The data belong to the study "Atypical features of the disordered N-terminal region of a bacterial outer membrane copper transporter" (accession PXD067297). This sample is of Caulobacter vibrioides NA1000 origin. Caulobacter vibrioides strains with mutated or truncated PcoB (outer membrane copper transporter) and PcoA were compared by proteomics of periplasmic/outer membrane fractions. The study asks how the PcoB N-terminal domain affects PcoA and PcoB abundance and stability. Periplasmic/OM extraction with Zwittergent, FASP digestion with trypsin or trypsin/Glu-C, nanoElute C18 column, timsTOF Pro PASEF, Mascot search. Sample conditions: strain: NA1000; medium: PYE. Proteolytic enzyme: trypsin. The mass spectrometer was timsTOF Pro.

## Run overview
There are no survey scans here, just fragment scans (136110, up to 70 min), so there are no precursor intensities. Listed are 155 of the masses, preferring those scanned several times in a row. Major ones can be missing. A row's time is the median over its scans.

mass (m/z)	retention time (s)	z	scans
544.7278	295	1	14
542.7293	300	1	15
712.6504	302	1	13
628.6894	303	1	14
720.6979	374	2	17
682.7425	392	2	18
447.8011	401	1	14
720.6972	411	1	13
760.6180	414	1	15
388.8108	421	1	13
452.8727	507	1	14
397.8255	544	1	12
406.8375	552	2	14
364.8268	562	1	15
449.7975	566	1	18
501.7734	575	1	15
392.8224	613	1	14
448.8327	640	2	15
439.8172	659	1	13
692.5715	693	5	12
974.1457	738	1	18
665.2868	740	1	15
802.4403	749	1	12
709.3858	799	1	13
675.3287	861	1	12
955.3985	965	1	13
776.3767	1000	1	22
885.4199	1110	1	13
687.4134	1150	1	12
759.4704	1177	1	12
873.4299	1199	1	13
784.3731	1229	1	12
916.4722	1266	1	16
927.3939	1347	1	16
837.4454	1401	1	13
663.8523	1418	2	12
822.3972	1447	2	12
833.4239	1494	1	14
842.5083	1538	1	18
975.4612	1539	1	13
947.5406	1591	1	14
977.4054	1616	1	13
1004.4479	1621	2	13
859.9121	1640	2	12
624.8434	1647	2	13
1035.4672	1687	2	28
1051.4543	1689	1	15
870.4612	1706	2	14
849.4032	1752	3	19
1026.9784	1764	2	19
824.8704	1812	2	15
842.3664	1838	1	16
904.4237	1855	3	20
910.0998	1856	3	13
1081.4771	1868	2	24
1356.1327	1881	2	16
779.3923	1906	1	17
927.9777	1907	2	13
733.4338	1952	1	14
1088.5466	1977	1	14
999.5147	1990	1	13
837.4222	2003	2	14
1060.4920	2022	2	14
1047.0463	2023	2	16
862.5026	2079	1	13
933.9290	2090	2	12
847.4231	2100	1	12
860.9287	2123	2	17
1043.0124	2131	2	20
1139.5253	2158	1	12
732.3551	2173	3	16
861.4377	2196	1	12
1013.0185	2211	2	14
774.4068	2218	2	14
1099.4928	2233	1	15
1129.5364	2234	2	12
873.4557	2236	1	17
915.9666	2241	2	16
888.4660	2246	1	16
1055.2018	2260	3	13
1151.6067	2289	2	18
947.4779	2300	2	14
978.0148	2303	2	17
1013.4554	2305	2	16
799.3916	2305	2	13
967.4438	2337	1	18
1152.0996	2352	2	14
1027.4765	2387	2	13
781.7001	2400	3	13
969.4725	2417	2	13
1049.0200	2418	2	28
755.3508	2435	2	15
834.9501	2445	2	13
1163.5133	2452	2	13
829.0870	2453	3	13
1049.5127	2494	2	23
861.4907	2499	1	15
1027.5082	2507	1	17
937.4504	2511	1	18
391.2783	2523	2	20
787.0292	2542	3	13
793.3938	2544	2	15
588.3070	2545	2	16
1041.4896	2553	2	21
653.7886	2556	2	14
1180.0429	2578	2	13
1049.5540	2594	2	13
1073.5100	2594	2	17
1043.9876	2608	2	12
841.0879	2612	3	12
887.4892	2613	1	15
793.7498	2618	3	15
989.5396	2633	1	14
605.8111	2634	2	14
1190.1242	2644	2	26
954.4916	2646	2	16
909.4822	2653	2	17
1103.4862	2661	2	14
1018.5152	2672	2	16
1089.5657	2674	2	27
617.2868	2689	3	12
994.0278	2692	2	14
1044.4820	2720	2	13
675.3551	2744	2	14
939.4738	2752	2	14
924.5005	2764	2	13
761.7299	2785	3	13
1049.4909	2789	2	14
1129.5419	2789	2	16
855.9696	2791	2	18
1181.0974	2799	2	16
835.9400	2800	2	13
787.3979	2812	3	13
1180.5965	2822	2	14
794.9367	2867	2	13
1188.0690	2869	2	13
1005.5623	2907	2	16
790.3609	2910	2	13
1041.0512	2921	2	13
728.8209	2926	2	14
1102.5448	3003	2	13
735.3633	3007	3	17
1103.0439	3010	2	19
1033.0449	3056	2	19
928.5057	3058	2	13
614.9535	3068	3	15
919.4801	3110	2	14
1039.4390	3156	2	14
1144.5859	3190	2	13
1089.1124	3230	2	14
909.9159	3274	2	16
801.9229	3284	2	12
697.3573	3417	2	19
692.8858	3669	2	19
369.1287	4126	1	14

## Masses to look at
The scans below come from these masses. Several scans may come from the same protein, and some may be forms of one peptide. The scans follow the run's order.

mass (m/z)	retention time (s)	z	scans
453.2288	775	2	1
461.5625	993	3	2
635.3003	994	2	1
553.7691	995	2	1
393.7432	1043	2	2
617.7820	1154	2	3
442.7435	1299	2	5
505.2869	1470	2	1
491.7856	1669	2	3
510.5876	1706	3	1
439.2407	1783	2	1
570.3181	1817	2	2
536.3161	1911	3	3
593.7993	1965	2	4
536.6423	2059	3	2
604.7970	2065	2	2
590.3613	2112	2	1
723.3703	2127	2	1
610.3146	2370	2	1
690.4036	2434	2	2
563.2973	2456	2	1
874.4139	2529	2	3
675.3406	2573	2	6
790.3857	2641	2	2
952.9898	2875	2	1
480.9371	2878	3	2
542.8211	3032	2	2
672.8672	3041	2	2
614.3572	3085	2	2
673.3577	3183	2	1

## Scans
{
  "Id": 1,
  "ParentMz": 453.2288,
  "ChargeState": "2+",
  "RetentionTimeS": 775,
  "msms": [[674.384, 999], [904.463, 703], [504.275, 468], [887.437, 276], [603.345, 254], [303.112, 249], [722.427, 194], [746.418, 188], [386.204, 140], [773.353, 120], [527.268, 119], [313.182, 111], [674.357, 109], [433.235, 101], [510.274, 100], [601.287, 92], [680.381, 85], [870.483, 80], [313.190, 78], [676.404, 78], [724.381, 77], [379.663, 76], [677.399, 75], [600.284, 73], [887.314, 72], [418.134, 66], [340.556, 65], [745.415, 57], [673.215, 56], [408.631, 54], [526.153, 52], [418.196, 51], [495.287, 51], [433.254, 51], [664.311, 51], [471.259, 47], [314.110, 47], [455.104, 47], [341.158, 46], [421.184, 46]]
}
Top hit: C(+57.02)AAVASGAAK
Probability correct: 0.99
Peak labels:
| m/z | ion |
|---|---|
| 303.112 | b3 |
| 433.235 | y5 |
| 504.275 | y6 |
| 603.345 | y7 |
| 674.384 | y8 |
| 745.415 | y9 |

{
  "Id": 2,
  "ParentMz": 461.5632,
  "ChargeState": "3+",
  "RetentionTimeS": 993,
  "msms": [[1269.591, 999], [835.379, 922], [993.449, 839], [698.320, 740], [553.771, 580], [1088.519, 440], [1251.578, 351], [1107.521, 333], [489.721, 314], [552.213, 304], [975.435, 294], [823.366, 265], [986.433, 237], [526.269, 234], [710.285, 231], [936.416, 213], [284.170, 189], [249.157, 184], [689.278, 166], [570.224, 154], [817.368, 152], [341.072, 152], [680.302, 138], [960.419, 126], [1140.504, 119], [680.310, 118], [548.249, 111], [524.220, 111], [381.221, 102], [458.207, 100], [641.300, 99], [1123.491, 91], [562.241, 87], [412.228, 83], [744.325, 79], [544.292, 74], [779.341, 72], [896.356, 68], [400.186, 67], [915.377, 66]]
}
Top hit: IYLGTHGDNGAHK
Probability correct: 0.99
Peak labels:
| m/z | ion |
|---|---|
| 249.157 | a2 |
| 284.170 | y2 |
| 412.228 | y4 |
| 526.269 | y5 |
| 553.771 | y11++ |
| 641.300 | y6 |
| 680.310 | y7-H2O |
| 698.320 | y7 |
| 817.368 | y8-H2O |
| 835.379 | y8 |
| 936.416 | y9 |
| 975.435 | y10-H2O |
| 993.449 | y10 |
| 1088.519 | y11-H2O |
| 1251.578 | y12-H2O |
| 1269.591 | y12 |

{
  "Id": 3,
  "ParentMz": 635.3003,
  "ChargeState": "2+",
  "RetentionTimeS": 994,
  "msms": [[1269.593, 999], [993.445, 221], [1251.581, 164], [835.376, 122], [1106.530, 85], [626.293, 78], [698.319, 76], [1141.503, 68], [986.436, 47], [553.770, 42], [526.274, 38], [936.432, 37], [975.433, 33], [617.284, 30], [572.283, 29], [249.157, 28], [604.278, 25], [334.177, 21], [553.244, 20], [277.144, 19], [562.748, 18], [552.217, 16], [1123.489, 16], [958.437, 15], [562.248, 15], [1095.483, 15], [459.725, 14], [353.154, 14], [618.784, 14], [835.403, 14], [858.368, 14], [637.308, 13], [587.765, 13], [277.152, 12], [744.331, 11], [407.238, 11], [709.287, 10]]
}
Relative to scan 2, this peptide measures about 113.08 Da lighter. The peaks in common include that scan's y5, y7, y8, y9, y10 and y11++.
Top hit: YLGTHGDNGAHK
Probability correct: 0.99
Peak labels:
| m/z | ion |
|---|---|
| 249.157 | a2 |
| 277.152 | b2 |
| 334.177 | b3 |
| 353.154 | int(GTHG) |
| 526.274 | y5 |
| 553.244 | b11-H2O++ |
| 553.770 | y11++ |
| 562.248 | b11++ |
| 562.748 | b11++ iso1 |
| 572.283 | b5 |
| 626.293 | p-H2O++ |
| 698.319 | y7 |
| 744.331 | b7 |
| 835.376 | y8 |
| 858.368 | b8 |
| 936.432 | y9 |
| 958.437 | a10 |
| 975.433 | y10-H2O |
| 986.436 | b10 |
| 993.445 | y10 |
| 1106.530 | y11 |
| 1123.489 | b11 |
| 1269.593 | p |

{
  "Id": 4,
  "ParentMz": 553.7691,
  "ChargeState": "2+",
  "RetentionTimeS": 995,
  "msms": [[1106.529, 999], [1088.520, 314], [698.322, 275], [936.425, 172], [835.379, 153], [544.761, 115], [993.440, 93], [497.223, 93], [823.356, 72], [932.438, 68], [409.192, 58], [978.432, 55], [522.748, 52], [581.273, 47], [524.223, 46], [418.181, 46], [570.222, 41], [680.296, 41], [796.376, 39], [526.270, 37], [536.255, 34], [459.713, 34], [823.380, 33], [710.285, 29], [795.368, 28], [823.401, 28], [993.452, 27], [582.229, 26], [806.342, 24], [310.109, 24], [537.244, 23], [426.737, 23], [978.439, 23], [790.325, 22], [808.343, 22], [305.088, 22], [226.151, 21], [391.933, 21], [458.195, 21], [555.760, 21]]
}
Against scan 3, the neutral mass is about 163.06 Da lighter. Recurring here: that scan's y5, y7, y8, y9 and y10. Shifted by that mass: that scan's b7 to 581.273 (b6 here), b10 to 823.380 (b9 here).
Top hit: LGTHGDNGAHK
Probability correct: 0.99
Peak labels:
| m/z | ion |
|---|---|
| 409.192 | y8-H2O++ |
| 459.713 | y9-H2O++ |
| 497.223 | y10++ |
| 526.270 | y5 |
| 544.761 | p-H2O++ |
| 581.273 | b6 |
| 698.322 | y7 |
| 795.368 | a9 |
| 806.342 | b9-NH3 |
| 823.380 | b9 |
| 835.379 | y8 |
| 936.425 | y9 |
| 993.452 | y10 |
| 1106.529 | p |

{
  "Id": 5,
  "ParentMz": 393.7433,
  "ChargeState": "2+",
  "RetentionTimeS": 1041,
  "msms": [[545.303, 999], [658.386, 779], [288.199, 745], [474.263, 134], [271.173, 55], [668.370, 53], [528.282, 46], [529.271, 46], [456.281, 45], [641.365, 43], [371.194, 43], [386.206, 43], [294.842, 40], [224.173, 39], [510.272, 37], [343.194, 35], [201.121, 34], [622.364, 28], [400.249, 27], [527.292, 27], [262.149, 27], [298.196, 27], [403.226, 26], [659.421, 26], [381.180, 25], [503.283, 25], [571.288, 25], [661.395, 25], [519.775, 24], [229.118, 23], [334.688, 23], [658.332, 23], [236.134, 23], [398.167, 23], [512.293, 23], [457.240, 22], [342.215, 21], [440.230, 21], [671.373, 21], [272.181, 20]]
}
Top hit: KIAADLR
Probability correct: 0.99
Peak labels:
| m/z | ion |
|---|---|
| 224.173 | b2-H2O |
| 229.118 | y4-NH3++ |
| 271.173 | y2-NH3 |
| 288.199 | y2 |
| 386.206 | y3-NH3 |
| 403.226 | y3 |
| 457.240 | y4-NH3 |
| 474.263 | y4 |
| 527.292 | y5-H2O |
| 528.282 | y5-NH3 |
| 545.303 | y5 |
| 641.365 | y6-NH3 |
| 658.386 | y6 |

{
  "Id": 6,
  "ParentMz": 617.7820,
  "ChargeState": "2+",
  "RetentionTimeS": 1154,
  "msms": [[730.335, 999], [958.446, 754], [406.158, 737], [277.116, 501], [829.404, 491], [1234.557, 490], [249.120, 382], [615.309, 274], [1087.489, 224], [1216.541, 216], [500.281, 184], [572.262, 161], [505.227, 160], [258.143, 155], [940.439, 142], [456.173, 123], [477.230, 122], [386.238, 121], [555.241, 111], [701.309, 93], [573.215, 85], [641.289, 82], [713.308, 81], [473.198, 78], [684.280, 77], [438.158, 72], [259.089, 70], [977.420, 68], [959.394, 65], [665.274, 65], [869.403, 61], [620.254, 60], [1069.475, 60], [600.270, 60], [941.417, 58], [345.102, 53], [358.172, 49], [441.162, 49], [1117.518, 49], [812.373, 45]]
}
Top hit: FEDLDVEPDR
Probability correct: 0.50
Competing matches: FDELDVEPDR 0.10
Peak labels, taking the likeliest candidate:
| m/z | ion |
|---|---|
| 249.120 | a2 |
| 277.116 | b2 |
| 477.230 | a4 |
| 505.227 | b4 |
| 615.309 | y5 |
| 620.254 | b5 |
| 701.309 | b6-H2O |
| 713.308 | y6-NH3 |
| 730.335 | y6 |
| 940.439 | y8-H2O |
| 941.417 | y8-NH3 |
| 958.446 | y8 |
| 1069.475 | y9-H2O |
| 1087.489 | y9 |
| 1234.557 | p |

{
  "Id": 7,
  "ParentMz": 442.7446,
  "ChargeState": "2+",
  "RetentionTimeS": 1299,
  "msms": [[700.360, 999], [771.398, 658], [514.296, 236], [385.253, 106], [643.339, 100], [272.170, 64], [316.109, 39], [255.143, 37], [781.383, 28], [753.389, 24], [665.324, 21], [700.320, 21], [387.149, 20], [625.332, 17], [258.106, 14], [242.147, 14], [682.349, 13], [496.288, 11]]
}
Top hit: LAGEEIPR
Probability correct: 0.99
Peak labels:
| m/z | ion |
|---|---|
| 242.147 | b3 |
| 255.143 | y2-NH3 |
| 258.106 | int(AGE) |
| 272.170 | y2 |
| 385.253 | y3 |
| 387.149 | int(AGEE) |
| 496.288 | y4-H2O |
| 514.296 | y4 |
| 625.332 | y5-H2O |
| 643.339 | y5 |
| 682.349 | y6-H2O |
| 700.360 | y6 |
| 753.389 | y7-H2O |
| 771.398 | y7 |

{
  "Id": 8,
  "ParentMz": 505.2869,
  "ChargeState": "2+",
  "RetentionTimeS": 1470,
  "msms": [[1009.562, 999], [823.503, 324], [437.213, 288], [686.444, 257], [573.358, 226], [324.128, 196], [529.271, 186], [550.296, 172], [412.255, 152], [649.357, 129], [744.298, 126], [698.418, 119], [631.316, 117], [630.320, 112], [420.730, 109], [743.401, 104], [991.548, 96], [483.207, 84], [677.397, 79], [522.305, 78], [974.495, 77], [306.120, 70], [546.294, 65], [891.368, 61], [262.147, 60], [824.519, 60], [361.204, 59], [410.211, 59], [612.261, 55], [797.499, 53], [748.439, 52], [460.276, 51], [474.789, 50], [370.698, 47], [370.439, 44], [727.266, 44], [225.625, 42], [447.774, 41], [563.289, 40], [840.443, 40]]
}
Top hit: DAHLIVVDK
Probability correct: 0.99
Peak labels:
| m/z | ion |
|---|---|
| 306.120 | b3-H2O |
| 324.128 | b3 |
| 361.204 | y3 |
| 412.255 | y7++ |
| 437.213 | b4 |
| 447.774 | y8++ |
| 460.276 | y4 |
| 522.305 | a5 |
| 550.296 | b5 |
| 573.358 | y5 |
| 649.357 | b6 |
| 686.444 | y6 |
| 748.439 | b7 |
| 823.503 | y7 |
| 1009.562 | p |

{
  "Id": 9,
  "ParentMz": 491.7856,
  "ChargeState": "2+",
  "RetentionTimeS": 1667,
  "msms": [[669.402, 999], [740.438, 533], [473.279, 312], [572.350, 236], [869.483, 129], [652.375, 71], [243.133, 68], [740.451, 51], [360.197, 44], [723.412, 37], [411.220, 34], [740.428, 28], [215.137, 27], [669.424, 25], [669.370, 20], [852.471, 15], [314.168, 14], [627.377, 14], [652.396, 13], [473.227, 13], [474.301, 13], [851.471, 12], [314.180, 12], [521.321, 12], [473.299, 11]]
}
Top hit: LEAPVLNAR
Probability correct: 0.99
Peak labels:
| m/z | ion |
|---|---|
| 215.137 | a2 |
| 243.133 | b2 |
| 314.168 | b3 |
| 360.197 | y3 |
| 411.220 | b4 |
| 473.279 | y4 |
| 572.350 | y5 |
| 652.375 | y6-NH3 |
| 669.402 | y6 |
| 723.412 | y7-NH3 |
| 740.438 | y7 |
| 851.471 | y8-H2O |
| 869.483 | y8 |

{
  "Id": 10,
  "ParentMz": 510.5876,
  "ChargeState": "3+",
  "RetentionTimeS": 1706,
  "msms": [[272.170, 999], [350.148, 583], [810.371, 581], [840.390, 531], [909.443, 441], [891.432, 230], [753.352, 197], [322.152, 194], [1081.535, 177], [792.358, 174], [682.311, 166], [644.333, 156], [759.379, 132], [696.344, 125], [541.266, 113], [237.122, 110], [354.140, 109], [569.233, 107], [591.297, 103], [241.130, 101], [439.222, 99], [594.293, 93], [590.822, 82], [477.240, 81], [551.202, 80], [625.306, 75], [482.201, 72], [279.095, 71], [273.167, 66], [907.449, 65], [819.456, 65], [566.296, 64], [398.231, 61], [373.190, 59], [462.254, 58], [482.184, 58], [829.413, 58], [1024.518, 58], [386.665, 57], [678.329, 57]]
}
Top hit: YWVGALSGAHTDPR
Probability correct: 0.99
Peak labels:
| m/z | ion |
|---|---|
| 272.170 | y2 |
| 322.152 | a2 |
| 350.148 | b2 |
| 354.140 | int(HTD) |
| 477.240 | y9++ |
| 541.266 | y11++ |
| 625.306 | y5 |
| 678.329 | b13++ |
| 696.344 | y6 |
| 753.352 | y7 |
| 759.379 | b7-H2O |
| 840.390 | y8 |
| 1024.518 | y10 |
| 1081.535 | y11 |

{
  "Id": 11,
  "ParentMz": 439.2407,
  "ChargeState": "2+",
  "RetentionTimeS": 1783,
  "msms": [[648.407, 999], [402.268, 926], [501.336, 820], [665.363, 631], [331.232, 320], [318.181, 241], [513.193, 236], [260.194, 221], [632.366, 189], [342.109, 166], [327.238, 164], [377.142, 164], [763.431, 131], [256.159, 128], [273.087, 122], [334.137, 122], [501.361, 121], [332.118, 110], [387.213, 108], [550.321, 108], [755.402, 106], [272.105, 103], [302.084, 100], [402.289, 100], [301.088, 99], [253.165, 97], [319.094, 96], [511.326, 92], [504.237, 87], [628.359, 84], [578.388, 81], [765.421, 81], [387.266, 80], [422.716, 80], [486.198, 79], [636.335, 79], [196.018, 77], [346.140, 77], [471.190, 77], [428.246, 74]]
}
Top hit: NDFVAALK
Probability correct: 0.99
Peak labels:
| m/z | ion |
|---|---|
| 260.194 | y2 |
| 318.181 | int(FVA) |
| 331.232 | y3 |
| 377.142 | b3 |
| 402.268 | y4 |
| 501.336 | y5 |
| 648.407 | y6 |
| 763.431 | y7 |

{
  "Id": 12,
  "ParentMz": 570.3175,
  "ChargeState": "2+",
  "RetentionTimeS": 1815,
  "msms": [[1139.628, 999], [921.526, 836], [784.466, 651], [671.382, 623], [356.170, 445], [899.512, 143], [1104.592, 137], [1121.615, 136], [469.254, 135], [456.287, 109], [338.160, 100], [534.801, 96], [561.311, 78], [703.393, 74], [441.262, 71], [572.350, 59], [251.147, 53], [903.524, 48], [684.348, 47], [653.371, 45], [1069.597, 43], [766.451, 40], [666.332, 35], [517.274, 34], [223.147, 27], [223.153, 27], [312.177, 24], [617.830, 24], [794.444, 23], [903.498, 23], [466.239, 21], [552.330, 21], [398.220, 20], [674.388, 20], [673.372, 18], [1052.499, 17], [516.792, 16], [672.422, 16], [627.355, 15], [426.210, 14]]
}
Top hit: AFHLTNPIAR
Probability correct: 0.99
Peak labels:
| m/z | ion |
|---|---|
| 338.160 | b3-H2O |
| 356.170 | b3 |
| 398.220 | int(FHL) |
| 441.262 | a4 |
| 456.287 | y4 |
| 466.239 | int(HLTN) |
| 469.254 | b4 |
| 534.801 | y9++ |
| 561.311 | p-H2O++ |
| 653.371 | y6-H2O |
| 666.332 | b6-H2O |
| 671.382 | y6 |
| 684.348 | b6 |
| 766.451 | y7-H2O |
| 784.466 | y7 |
| 903.524 | y8-H2O |
| 921.526 | y8 |
| 1139.628 | p |

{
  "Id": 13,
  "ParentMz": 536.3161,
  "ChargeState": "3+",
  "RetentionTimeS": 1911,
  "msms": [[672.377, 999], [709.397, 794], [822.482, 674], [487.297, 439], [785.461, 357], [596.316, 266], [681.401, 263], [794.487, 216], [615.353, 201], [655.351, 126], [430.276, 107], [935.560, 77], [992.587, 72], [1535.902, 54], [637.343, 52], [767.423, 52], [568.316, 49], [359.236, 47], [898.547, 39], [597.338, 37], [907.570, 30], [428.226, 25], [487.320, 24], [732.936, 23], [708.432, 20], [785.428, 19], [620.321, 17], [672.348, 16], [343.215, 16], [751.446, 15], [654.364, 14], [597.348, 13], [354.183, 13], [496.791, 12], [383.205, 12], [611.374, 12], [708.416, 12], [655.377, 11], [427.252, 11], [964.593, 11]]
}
Top hit: AAERPAIIIGQGALAR
Probability correct: 0.99
Peak labels:
| m/z | ion |
|---|---|
| 359.236 | y3 |
| 383.205 | int(ERP) |
| 428.226 | b4 |
| 430.276 | y4 |
| 487.297 | y5 |
| 496.791 | b10++ |
| 568.316 | a6 |
| 596.316 | b6 |
| 615.353 | y6 |
| 655.351 | y7-NH3 |
| 672.377 | y7 |
| 681.401 | b14++ |
| 709.397 | b7 |
| 732.936 | y14++ |
| 785.461 | y8 |
| 794.487 | a8 |
| 822.482 | b8 |
| 898.547 | y9 |
| 907.570 | a9 |
| 935.560 | b9 |
| 964.593 | a10 |
| 992.587 | b10 |
| 1535.902 | y15 |

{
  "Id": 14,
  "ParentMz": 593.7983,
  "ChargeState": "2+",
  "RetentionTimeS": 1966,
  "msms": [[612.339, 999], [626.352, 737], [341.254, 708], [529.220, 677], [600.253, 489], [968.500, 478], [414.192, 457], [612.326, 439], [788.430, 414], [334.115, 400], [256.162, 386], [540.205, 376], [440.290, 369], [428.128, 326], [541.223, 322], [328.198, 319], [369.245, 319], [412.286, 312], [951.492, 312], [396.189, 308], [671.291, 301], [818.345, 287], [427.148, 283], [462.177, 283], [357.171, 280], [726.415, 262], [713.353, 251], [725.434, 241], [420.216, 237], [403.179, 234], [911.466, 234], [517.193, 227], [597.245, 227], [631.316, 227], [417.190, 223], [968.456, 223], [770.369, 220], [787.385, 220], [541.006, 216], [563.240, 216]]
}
Top hit: VGVIAGDLQDAE
Probability correct: 0.99
Peak labels:
| m/z | ion |
|---|---|
| 256.162 | b3 |
| 334.115 | y3 |
| 341.254 | a4 |
| 357.171 | int(DLQ) |
| 369.245 | b4 |
| 412.286 | a5 |
| 414.192 | int(GDLQ) |
| 440.290 | b5 |
| 462.177 | y4 |
| 612.339 | b7 |
| 818.345 | y8 |
| 951.492 | b10-NH3 |
| 968.500 | b10 |

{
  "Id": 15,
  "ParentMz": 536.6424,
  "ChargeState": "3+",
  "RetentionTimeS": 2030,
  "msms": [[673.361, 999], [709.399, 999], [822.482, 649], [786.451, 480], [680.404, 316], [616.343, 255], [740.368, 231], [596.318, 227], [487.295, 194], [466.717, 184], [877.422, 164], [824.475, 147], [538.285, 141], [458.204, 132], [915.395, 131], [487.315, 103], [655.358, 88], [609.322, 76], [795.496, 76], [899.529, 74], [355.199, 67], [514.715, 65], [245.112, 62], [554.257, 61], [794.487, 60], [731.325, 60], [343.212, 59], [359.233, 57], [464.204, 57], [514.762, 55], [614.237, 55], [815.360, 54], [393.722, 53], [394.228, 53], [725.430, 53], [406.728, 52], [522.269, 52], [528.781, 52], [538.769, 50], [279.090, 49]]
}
Relative to scan 13, the neutral mass is about 0.98 Da heavier. The peaks in common include scan 13's b6, b7, b8, y3 and y5. Moved by the same mass: that scan's y6 to 616.343, y7 to 673.361, y8 to 786.451, y9 to 899.529.
Top hit: AAERPAIIIGQ(+0.98)GALAR
Probability correct: 0.90
Peak labels:
| m/z | ion |
|---|---|
| 355.199 | b7++ |
| 359.233 | y3 |
| 393.722 | y8++ |
| 487.295 | y5 |
| 596.318 | b6 |
| 616.343 | y6 |
| 673.361 | y7 |
| 709.399 | b7 |
| 786.451 | y8 |
| 794.487 | a8 |
| 822.482 | b8 |
| 899.529 | y9 |

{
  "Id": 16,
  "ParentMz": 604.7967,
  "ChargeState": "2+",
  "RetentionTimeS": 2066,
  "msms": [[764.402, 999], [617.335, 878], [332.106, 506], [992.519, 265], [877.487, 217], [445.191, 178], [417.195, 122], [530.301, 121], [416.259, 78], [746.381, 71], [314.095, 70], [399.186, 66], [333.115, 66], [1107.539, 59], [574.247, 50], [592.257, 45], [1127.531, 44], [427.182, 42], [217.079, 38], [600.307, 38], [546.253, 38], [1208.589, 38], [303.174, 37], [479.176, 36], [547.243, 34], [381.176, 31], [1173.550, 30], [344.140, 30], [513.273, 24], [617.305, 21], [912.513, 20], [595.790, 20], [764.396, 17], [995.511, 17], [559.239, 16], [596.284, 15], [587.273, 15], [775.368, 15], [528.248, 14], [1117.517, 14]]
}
Top hit: TDDLFSNLQR
Probability correct: 0.99
Peak labels:
| m/z | ion |
|---|---|
| 217.079 | b2 |
| 303.174 | y2 |
| 314.095 | b3-H2O |
| 332.106 | b3 |
| 416.259 | y3 |
| 417.195 | a4 |
| 427.182 | b4-H2O |
| 445.191 | b4 |
| 513.273 | y4-NH3 |
| 530.301 | y4 |
| 574.247 | b5-H2O |
| 592.257 | b5 |
| 595.790 | p-H2O++ |
| 596.284 | p-NH3++ |
| 600.307 | y5-NH3 |
| 617.335 | y5 |
| 746.381 | y6-H2O |
| 764.402 | y6 |
| 877.487 | y7 |
| 992.519 | y8 |
| 1107.539 | y9 |
| 1208.589 | p |

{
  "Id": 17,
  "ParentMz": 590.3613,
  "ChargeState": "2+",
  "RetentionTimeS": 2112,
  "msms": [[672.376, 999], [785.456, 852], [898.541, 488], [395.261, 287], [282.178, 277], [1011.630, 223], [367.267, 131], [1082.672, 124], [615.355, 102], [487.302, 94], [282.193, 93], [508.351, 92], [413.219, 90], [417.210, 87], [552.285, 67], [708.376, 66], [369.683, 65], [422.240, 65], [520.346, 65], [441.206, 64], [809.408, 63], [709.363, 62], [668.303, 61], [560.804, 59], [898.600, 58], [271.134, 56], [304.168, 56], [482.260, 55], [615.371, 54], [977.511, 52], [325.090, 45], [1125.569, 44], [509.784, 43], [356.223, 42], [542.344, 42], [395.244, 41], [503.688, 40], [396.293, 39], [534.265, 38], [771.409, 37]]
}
Against scan 13, the neutral mass is about 427.22 Da lighter. Shared peaks include scan 13's y5, y6, y7, y8 and y9. Shifted by that mass: that scan's b7 to 282.178 (b3 here), b8 to 395.261 (b4 here), b9 to 508.351 (b5 here).
Top hit: PAIIIGQGALAR
Probability correct: 0.99
Peak labels:
| m/z | ion |
|---|---|
| 282.178 | b3 |
| 367.267 | a4 |
| 395.261 | b4 |
| 487.302 | y5 |
| 508.351 | b5 |
| 615.355 | y6 |
| 672.376 | y7 |
| 785.456 | y8 |
| 898.541 | y9 |
| 1011.630 | y10 |
| 1082.672 | y11 |

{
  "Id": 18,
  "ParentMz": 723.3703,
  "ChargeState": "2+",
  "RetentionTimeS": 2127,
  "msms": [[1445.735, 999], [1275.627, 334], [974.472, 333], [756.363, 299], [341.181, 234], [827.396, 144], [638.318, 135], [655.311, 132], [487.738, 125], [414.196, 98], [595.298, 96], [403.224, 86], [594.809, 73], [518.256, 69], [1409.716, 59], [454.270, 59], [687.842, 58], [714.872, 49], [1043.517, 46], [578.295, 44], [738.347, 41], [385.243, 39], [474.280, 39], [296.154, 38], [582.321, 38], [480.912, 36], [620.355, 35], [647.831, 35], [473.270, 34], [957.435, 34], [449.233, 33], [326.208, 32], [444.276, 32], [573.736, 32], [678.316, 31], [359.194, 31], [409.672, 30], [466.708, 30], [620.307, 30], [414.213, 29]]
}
Top hit: GLSTLFATHDIDR
Probability correct: 0.99
Peak labels:
| m/z | ion |
|---|---|
| 341.181 | b4-H2O |
| 359.194 | b4 |
| 403.224 | y3 |
| 414.196 | y7++ |
| 454.270 | b5-H2O |
| 487.738 | y8++ |
| 518.256 | y4 |
| 594.809 | y10++ |
| 638.318 | y11++ |
| 655.311 | y5 |
| 714.872 | p-NH3++ |
| 738.347 | y6-H2O |
| 756.363 | y6 |
| 827.396 | y7 |
| 957.435 | y8-NH3 |
| 974.472 | y8 |
| 1043.517 | b10 |
| 1275.627 | y11 |
| 1445.735 | p |

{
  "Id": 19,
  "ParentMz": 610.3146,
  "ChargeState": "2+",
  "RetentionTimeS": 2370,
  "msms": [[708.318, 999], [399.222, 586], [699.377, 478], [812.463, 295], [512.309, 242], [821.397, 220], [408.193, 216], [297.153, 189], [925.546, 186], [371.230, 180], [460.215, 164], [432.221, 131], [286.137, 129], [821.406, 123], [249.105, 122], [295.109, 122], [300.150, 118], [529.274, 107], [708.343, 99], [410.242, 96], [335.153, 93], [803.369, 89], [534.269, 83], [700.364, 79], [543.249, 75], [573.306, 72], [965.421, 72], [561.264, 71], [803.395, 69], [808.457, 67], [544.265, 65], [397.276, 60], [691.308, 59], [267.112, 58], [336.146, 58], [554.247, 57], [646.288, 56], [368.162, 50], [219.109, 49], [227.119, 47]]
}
Top hit: ADVILPGAAYTE
Probability correct: 0.99
Peak labels:
| m/z | ion |
|---|---|
| 249.105 | y2 |
| 286.137 | b3 |
| 297.153 | int(PGAA) |
| 371.230 | a4 |
| 399.222 | b4 |
| 460.215 | int(PGAAY) |
| 512.309 | b5 |
| 554.247 | y5 |
| 561.264 | int(PGAAYT) |
| 708.318 | y7 |
| 803.395 | y8-H2O |
| 808.457 | b9 |
| 821.406 | y8 |

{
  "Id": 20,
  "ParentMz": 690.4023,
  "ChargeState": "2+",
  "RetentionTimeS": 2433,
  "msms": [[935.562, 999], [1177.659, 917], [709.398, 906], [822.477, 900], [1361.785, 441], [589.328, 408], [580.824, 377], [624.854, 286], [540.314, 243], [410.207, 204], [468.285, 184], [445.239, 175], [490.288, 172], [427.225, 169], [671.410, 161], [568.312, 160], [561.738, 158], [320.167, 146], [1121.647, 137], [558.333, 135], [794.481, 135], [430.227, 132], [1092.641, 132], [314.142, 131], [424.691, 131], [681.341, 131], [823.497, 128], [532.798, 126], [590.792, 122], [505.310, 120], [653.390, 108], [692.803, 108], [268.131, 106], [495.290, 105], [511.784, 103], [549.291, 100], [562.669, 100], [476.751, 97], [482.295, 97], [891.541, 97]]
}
Relative to scan 13, the neutral mass is about 227.14 Da lighter. Recurring here: that scan's b7, b8 and b9. Moved by the same mass: that scan's y7 to 445.239 (y5 here), y8 to 558.333 (y6 here), y9 to 671.410 (y7 here).
Top hit: AAERPAIIIGQGAL
Probability correct: 0.90
Peak labels:
| m/z | ion |
|---|---|
| 314.142 | int(GQGA) |
| 410.207 | b4-H2O |
| 445.239 | y5 |
| 468.285 | b9++ |
| 558.333 | y6 |
| 580.824 | b12-NH3++ |
| 589.328 | b12++ |
| 624.854 | b13++ |
| 671.410 | y7 |
| 709.398 | b7 |
| 794.481 | a8 |
| 822.477 | b8 |
| 935.562 | b9 |
| 1177.659 | b12 |

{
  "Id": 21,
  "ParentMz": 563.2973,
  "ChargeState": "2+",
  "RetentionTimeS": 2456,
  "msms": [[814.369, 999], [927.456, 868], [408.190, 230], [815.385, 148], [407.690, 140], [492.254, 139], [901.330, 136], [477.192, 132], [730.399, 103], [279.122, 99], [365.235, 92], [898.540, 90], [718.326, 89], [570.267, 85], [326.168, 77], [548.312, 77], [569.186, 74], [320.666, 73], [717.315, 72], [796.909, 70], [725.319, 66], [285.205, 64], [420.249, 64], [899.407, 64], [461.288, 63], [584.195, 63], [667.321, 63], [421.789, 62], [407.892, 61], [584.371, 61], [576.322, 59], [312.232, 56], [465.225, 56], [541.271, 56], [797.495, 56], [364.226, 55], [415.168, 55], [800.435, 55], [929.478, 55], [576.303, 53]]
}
Top hit: VVLPLDHGFE
Probability correct: 0.45
Peak labels:
| m/z | ion |
|---|---|
| 312.232 | b3 |
| 407.690 | y7++ |
| 667.321 | int(PLDHGF) |
| 717.315 | y6 |
| 814.369 | y7 |
| 927.456 | y8 |

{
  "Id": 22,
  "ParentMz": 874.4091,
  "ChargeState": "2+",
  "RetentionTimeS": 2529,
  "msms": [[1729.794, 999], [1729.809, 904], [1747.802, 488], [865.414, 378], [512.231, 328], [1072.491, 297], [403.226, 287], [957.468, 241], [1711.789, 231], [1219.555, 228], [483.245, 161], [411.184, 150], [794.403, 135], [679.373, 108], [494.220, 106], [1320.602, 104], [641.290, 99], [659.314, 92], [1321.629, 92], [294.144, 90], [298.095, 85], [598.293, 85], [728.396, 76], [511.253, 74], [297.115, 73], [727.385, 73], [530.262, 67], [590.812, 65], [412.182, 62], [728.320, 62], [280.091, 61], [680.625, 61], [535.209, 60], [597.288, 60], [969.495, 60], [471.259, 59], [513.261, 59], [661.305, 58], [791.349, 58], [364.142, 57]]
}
Top hit: QADLTFDYDYLGAGAK
Probability correct: 0.90
Peak labels:
| m/z | ion |
|---|---|
| 297.115 | b3-H2O |
| 403.226 | y5 |
| 411.184 | b4-NH3 |
| 511.253 | b5-H2O |
| 512.231 | b5-NH3 |
| 659.314 | b6-NH3 |
| 679.373 | y7 |
| 791.349 | b7 |
| 794.403 | y8 |
| 865.414 | p-H2O++ |
| 957.468 | y9 |
| 1072.491 | y10 |
| 1219.555 | y11 |
| 1320.602 | y12 |
| 1747.802 | p |

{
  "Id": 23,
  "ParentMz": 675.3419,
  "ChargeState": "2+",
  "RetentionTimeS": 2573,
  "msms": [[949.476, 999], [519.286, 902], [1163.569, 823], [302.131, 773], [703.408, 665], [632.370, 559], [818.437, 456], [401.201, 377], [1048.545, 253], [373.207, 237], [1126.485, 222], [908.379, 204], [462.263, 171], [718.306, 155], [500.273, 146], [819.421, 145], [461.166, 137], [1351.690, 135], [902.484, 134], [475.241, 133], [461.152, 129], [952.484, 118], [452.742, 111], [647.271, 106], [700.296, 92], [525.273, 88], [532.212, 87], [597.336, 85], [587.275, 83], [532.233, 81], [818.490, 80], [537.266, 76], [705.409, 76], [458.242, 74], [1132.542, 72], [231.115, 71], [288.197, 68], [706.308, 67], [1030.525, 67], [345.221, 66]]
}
Top hit: SVDVMDALGSSIR
Probability correct: 0.99
Peak labels:
| m/z | ion |
|---|---|
| 231.115 | int(VM) |
| 302.131 | b3 |
| 373.207 | a4 |
| 401.201 | b4 |
| 461.166 | int(DVMD) |
| 462.263 | y4 |
| 475.241 | y9++ |
| 519.286 | y5 |
| 632.370 | y6 |
| 647.271 | b6 |
| 700.296 | b7-H2O |
| 703.408 | y7 |
| 718.306 | b7 |
| 818.437 | y8 |
| 949.476 | y9 |
| 1030.525 | y10-H2O |
| 1048.545 | y10 |
| 1163.569 | y11 |

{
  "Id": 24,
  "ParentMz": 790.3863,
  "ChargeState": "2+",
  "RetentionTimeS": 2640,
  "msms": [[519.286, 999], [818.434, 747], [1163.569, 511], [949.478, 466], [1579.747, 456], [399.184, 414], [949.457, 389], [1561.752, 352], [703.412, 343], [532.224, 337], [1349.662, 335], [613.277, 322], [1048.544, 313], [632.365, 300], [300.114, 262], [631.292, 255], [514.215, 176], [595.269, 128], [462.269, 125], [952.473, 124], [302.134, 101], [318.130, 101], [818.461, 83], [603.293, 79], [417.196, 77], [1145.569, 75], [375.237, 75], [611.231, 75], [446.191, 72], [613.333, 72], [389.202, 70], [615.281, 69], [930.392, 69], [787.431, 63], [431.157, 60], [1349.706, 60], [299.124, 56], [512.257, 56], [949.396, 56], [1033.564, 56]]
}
Compared with scan 23, the neutral mass is about 230.09 Da heavier. The peaks in common include scan 23's y4, y5, y6, y7, y8, y9, y10 and y11. Moved by the same mass: that scan's b3 to 532.224 (b5 here), b4 to 631.292 (b6 here).
Top hit: TESVDVMDALGSSIR
Probability correct: 0.99
Peak labels:
| m/z | ion |
|---|---|
| 300.114 | b3-H2O |
| 302.134 | int(SVD) |
| 318.130 | b3 |
| 375.237 | y3 |
| 389.202 | a4 |
| 399.184 | b4-H2O |
| 417.196 | b4 |
| 462.269 | y4 |
| 514.215 | b5-H2O |
| 519.286 | y5 |
| 532.224 | b5 |
| 603.293 | a6 |
| 613.277 | b6-H2O |
| 631.292 | b6 |
| 632.365 | y6 |
| 703.412 | y7 |
| 818.434 | y8 |
| 930.392 | b9-H2O |
| 949.478 | y9 |
| 1048.544 | y10 |
| 1145.569 | y11-H2O |
| 1163.569 | y11 |
| 1349.662 | y13 |

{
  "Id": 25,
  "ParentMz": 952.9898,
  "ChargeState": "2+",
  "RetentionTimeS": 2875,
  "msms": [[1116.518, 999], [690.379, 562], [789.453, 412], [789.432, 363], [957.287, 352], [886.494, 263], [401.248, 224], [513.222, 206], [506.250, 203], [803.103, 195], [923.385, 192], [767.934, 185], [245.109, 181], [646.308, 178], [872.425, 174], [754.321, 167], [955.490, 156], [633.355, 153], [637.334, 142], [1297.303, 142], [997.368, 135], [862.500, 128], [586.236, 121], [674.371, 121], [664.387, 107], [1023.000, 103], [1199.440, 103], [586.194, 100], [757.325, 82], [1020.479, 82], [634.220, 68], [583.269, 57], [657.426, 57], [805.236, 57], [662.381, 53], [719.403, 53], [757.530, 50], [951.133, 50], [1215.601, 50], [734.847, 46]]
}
Top hit: AGVYSLVVPPPAPADPEPE
Probability correct: 0.75
Peak labels:
| m/z | ion |
|---|---|
| 245.109 | y2 |
| 586.236 | y5 |
| 662.381 | a7 |
| 690.379 | b7 |
| 754.321 | y7 |
| 789.453 | b8 |
| 886.494 | b9 |
| 1116.518 | y11 |
| 1215.601 | y12 |

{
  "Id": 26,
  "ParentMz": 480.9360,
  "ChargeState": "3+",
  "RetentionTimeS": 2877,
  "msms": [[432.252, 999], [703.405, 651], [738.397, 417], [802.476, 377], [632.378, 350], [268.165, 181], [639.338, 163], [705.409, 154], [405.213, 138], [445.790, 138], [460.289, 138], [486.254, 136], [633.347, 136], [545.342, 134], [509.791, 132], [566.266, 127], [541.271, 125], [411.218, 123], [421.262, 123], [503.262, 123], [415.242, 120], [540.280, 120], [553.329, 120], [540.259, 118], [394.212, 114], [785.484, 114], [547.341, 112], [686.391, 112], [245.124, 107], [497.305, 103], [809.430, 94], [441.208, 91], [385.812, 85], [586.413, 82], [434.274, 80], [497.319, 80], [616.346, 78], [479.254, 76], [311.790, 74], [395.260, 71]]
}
Top hit: VDLDPVVASIGLSR
Probability correct: 0.90
Peak labels:
| m/z | ion |
|---|---|
| 245.124 | y2-NH3 |
| 411.218 | int(DPVV) |
| 432.252 | y4 |
| 540.259 | b5 |
| 545.342 | y5 |
| 632.378 | y6 |
| 639.338 | b6 |
| 686.391 | y7-NH3 |
| 703.405 | y7 |
| 738.397 | b7 |
| 802.476 | y8 |
| 809.430 | b8 |

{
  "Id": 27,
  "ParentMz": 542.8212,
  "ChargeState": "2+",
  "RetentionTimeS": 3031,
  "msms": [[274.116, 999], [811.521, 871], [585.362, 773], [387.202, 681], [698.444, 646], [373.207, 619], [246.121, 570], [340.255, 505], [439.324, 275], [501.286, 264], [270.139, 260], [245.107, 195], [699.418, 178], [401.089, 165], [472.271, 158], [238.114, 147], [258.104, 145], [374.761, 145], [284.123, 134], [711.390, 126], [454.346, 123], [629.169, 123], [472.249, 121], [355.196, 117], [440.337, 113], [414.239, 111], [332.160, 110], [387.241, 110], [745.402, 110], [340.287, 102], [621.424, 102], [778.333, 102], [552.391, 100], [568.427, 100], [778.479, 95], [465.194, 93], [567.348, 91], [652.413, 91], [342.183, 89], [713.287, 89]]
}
Top hit: SWLLLVKPE
Probability correct: 0.99
Peak labels:
| m/z | ion |
|---|---|
| 246.121 | a2 |
| 274.116 | b2 |
| 355.196 | y3-H2O |
| 373.207 | y3 |
| 387.202 | b3 |
| 439.324 | int(LLLV) |
| 472.271 | y4 |
| 567.348 | y5-H2O |
| 585.362 | y5 |
| 698.444 | y6 |
| 811.521 | y7 |

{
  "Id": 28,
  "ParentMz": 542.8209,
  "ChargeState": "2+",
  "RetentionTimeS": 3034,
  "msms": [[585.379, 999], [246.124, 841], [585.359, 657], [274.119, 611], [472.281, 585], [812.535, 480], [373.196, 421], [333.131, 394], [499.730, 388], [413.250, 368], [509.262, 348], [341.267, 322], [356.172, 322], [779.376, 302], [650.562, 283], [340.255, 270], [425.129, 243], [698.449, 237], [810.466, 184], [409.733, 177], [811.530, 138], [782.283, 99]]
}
Same precursor as scan 27 and at about the same time. Shared peaks include scan 27's b2, y4, y5, y6 and y7.
Top hit: SWLLLVKPE
Probability correct: 0.99
Peak labels:
| m/z | ion |
|---|---|
| 246.124 | a2 |
| 274.119 | b2 |
| 472.281 | y4 |
| 585.359 | y5 |
| 698.449 | y6 |
| 811.530 | y7 |

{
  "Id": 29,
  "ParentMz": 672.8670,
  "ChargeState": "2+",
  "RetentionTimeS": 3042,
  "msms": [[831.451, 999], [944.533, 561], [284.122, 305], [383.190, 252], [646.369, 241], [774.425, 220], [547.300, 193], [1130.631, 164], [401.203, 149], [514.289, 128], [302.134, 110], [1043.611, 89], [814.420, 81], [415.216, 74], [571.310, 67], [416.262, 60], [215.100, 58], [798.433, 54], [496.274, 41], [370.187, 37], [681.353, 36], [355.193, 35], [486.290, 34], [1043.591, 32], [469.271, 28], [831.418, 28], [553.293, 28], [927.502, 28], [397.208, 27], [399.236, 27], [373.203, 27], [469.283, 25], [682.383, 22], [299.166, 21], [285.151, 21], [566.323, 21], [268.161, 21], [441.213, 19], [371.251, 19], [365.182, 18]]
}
Top hit: DVSVLGQVMQLR
Probability correct: 0.99
Peak labels:
| m/z | ion |
|---|---|
| 215.100 | b2 |
| 284.122 | b3-H2O |
| 302.134 | b3 |
| 383.190 | b4-H2O |
| 399.236 | y3-NH3 |
| 401.203 | b4 |
| 416.262 | y3 |
| 486.290 | a5 |
| 496.274 | b5-H2O |
| 514.289 | b5 |
| 547.300 | y4 |
| 553.293 | b6-H2O |
| 571.310 | b6 |
| 646.369 | y5 |
| 681.353 | b7-H2O |
| 774.425 | y6 |
| 798.433 | b8 |
| 814.420 | y7-NH3 |
| 831.451 | y7 |
| 927.502 | y8-NH3 |
| 944.533 | y8 |
| 1043.611 | y9 |
| 1130.631 | y10 |

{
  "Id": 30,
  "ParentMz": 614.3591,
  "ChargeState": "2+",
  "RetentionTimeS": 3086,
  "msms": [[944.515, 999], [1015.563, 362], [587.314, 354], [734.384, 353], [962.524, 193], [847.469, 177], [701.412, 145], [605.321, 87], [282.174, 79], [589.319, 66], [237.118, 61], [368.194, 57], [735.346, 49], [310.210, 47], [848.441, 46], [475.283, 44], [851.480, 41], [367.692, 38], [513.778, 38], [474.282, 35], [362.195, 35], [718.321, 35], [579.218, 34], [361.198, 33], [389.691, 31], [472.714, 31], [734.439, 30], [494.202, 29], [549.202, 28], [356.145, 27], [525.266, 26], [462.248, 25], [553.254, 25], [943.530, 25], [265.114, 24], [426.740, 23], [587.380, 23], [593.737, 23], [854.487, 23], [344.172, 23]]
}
Top hit: VLAPLFPDLSR
Probability correct: 0.99
Peak labels:
| m/z | ion |
|---|---|
| 367.692 | y6++ |
| 587.314 | y5 |
| 734.384 | y6 |
| 847.469 | y7 |
| 944.515 | y8 |
| 1015.563 | y9 |

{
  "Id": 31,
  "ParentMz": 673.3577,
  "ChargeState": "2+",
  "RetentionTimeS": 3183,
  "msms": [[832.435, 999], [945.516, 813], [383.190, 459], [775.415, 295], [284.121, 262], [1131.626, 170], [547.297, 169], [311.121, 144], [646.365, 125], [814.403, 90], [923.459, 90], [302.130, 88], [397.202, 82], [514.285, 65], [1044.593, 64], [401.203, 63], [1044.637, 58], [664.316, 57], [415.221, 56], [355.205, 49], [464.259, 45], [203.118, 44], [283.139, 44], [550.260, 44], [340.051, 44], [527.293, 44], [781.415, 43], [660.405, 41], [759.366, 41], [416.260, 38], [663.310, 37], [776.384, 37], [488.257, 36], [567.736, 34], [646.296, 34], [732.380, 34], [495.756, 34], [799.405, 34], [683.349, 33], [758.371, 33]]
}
Compared with scan 29, the neutral mass is about 0.98 Da heavier. The peaks in common include scan 29's b3, b4, b5, y3, y4 and y5. Moved by the same mass: that scan's b8 to 799.405, y6 to 775.415, y7 to 832.435, y8 to 945.516, y9 to 1044.593.
Top hit: DVSVLGQ(+0.98)VMQLR
Probability correct: 0.99
Peak labels:
| m/z | ion |
|---|---|
| 284.121 | b3-H2O |
| 302.130 | b3 |
| 383.190 | b4-H2O |
| 401.203 | b4 |
| 416.260 | y3 |
| 514.285 | b5 |
| 547.297 | y4 |
| 646.365 | y5 |
| 775.415 | y6 |
| 781.415 | b8-H2O |
| 799.405 | b8 |
| 832.435 | y7 |
| 945.516 | y8 |
| 1044.593 | y9 |
| 1131.626 | y10 |

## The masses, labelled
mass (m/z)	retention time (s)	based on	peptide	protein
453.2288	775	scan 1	C(+57.02)AAVASGAAK	nuoG
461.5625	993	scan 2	IYLGTHGDNGAHK	nuoG
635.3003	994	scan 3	YLGTHGDNGAHK	nuoG
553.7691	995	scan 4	LGTHGDNGAHK	nuoG
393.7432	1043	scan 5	KIAADLR	Peptidase, M16 family (A0A0H3CCX1)
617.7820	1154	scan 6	FEDLDVEPDR (uncertain)	-
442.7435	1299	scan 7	LAGEEIPR	nuoG
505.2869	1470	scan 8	DAHLIVVDK	Pseudouridine synthase (A0A0H3C4T0)
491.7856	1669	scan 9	LEAPVLNAR	nuoG
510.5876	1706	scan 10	YWVGALSGAHTDPR	Peptidase, M16 family (A0A0H3CCX1)
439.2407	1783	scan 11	NDFVAALK	nuoG
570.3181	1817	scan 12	AFHLTNPIAR	nuoG
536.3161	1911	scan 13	AAERPAIIIGQGALAR	nuoG
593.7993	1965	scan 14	VGVIAGDLQDAE	nuoG
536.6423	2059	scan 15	AAERPAIIIGQ(+0.98)GALAR	nuoG
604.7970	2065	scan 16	TDDLFSNLQR	Peptidase, M16 family (A0A0H3CCX1)
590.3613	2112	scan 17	PAIIIGQGALAR	nuoG
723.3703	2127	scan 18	GLSTLFATHDIDR	Pseudouridine synthase (A0A0H3C4T0)
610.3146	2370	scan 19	ADVILPGAAYTE	nuoG
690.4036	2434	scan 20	AAERPAIIIGQGAL	nuoG
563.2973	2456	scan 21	VVLPLDHGFE (only a guess)	mfd, if the peptide is right
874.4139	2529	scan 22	QADLTFDYDYLGAGAK	nuoG
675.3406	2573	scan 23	SVDVMDALGSSIR	nuoG
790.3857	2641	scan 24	TESVDVMDALGSSIR	nuoG
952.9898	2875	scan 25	AGVYSLVVPPPAPADPEPE (uncertain)	Pseudouridine synthase (A0A0H3C4T0), if the peptide is right
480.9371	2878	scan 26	VDLDPVVASIGLSR	ompW
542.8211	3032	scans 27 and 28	SWLLLVKPE	Peptidase, M16 family (A0A0H3CCX1)
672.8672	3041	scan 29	DVSVLGQVMQLR	Peptidase, M16 family (A0A0H3CCX1)
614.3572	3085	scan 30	VLAPLFPDLSR	Pseudouridine synthase (A0A0H3C4T0)
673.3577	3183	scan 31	DVSVLGQ(+0.98)VMQLR	Peptidase, M16 family (A0A0H3CCX1)

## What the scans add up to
- Scans 1, 2, 3, 4, 7, 9, 11, 12, 13, 14, 15, 17, 19, 20, 22, 23 and 24: 16 peptides of NADH-quinone oxidoreductase (nuoG, A0A0H3C8S6). These scans cover residues 25-32, 219-233, 308-319, 377-385, 403-418, 428-451, 534-558, 656-665 and 673-682 of its 686 residues.
- Scans 5, 10, 16, 27, 28, 29 and 31: 5 peptides of Peptidase, M16 family (CCNA_02721, A0A0H3CCX1). These scans cover residues 807-816, 819-830, 881-887, 916-929 and 962-970 of its 976 residues.
- Scans 8, 18 and 30: 3 peptides of Pseudouridine synthase (CCNA_00485, A0A0H3C4T0). These scans cover residues 43-53, 109-117 and 180-192 of its 342 residues. Scan 25 may belong here too.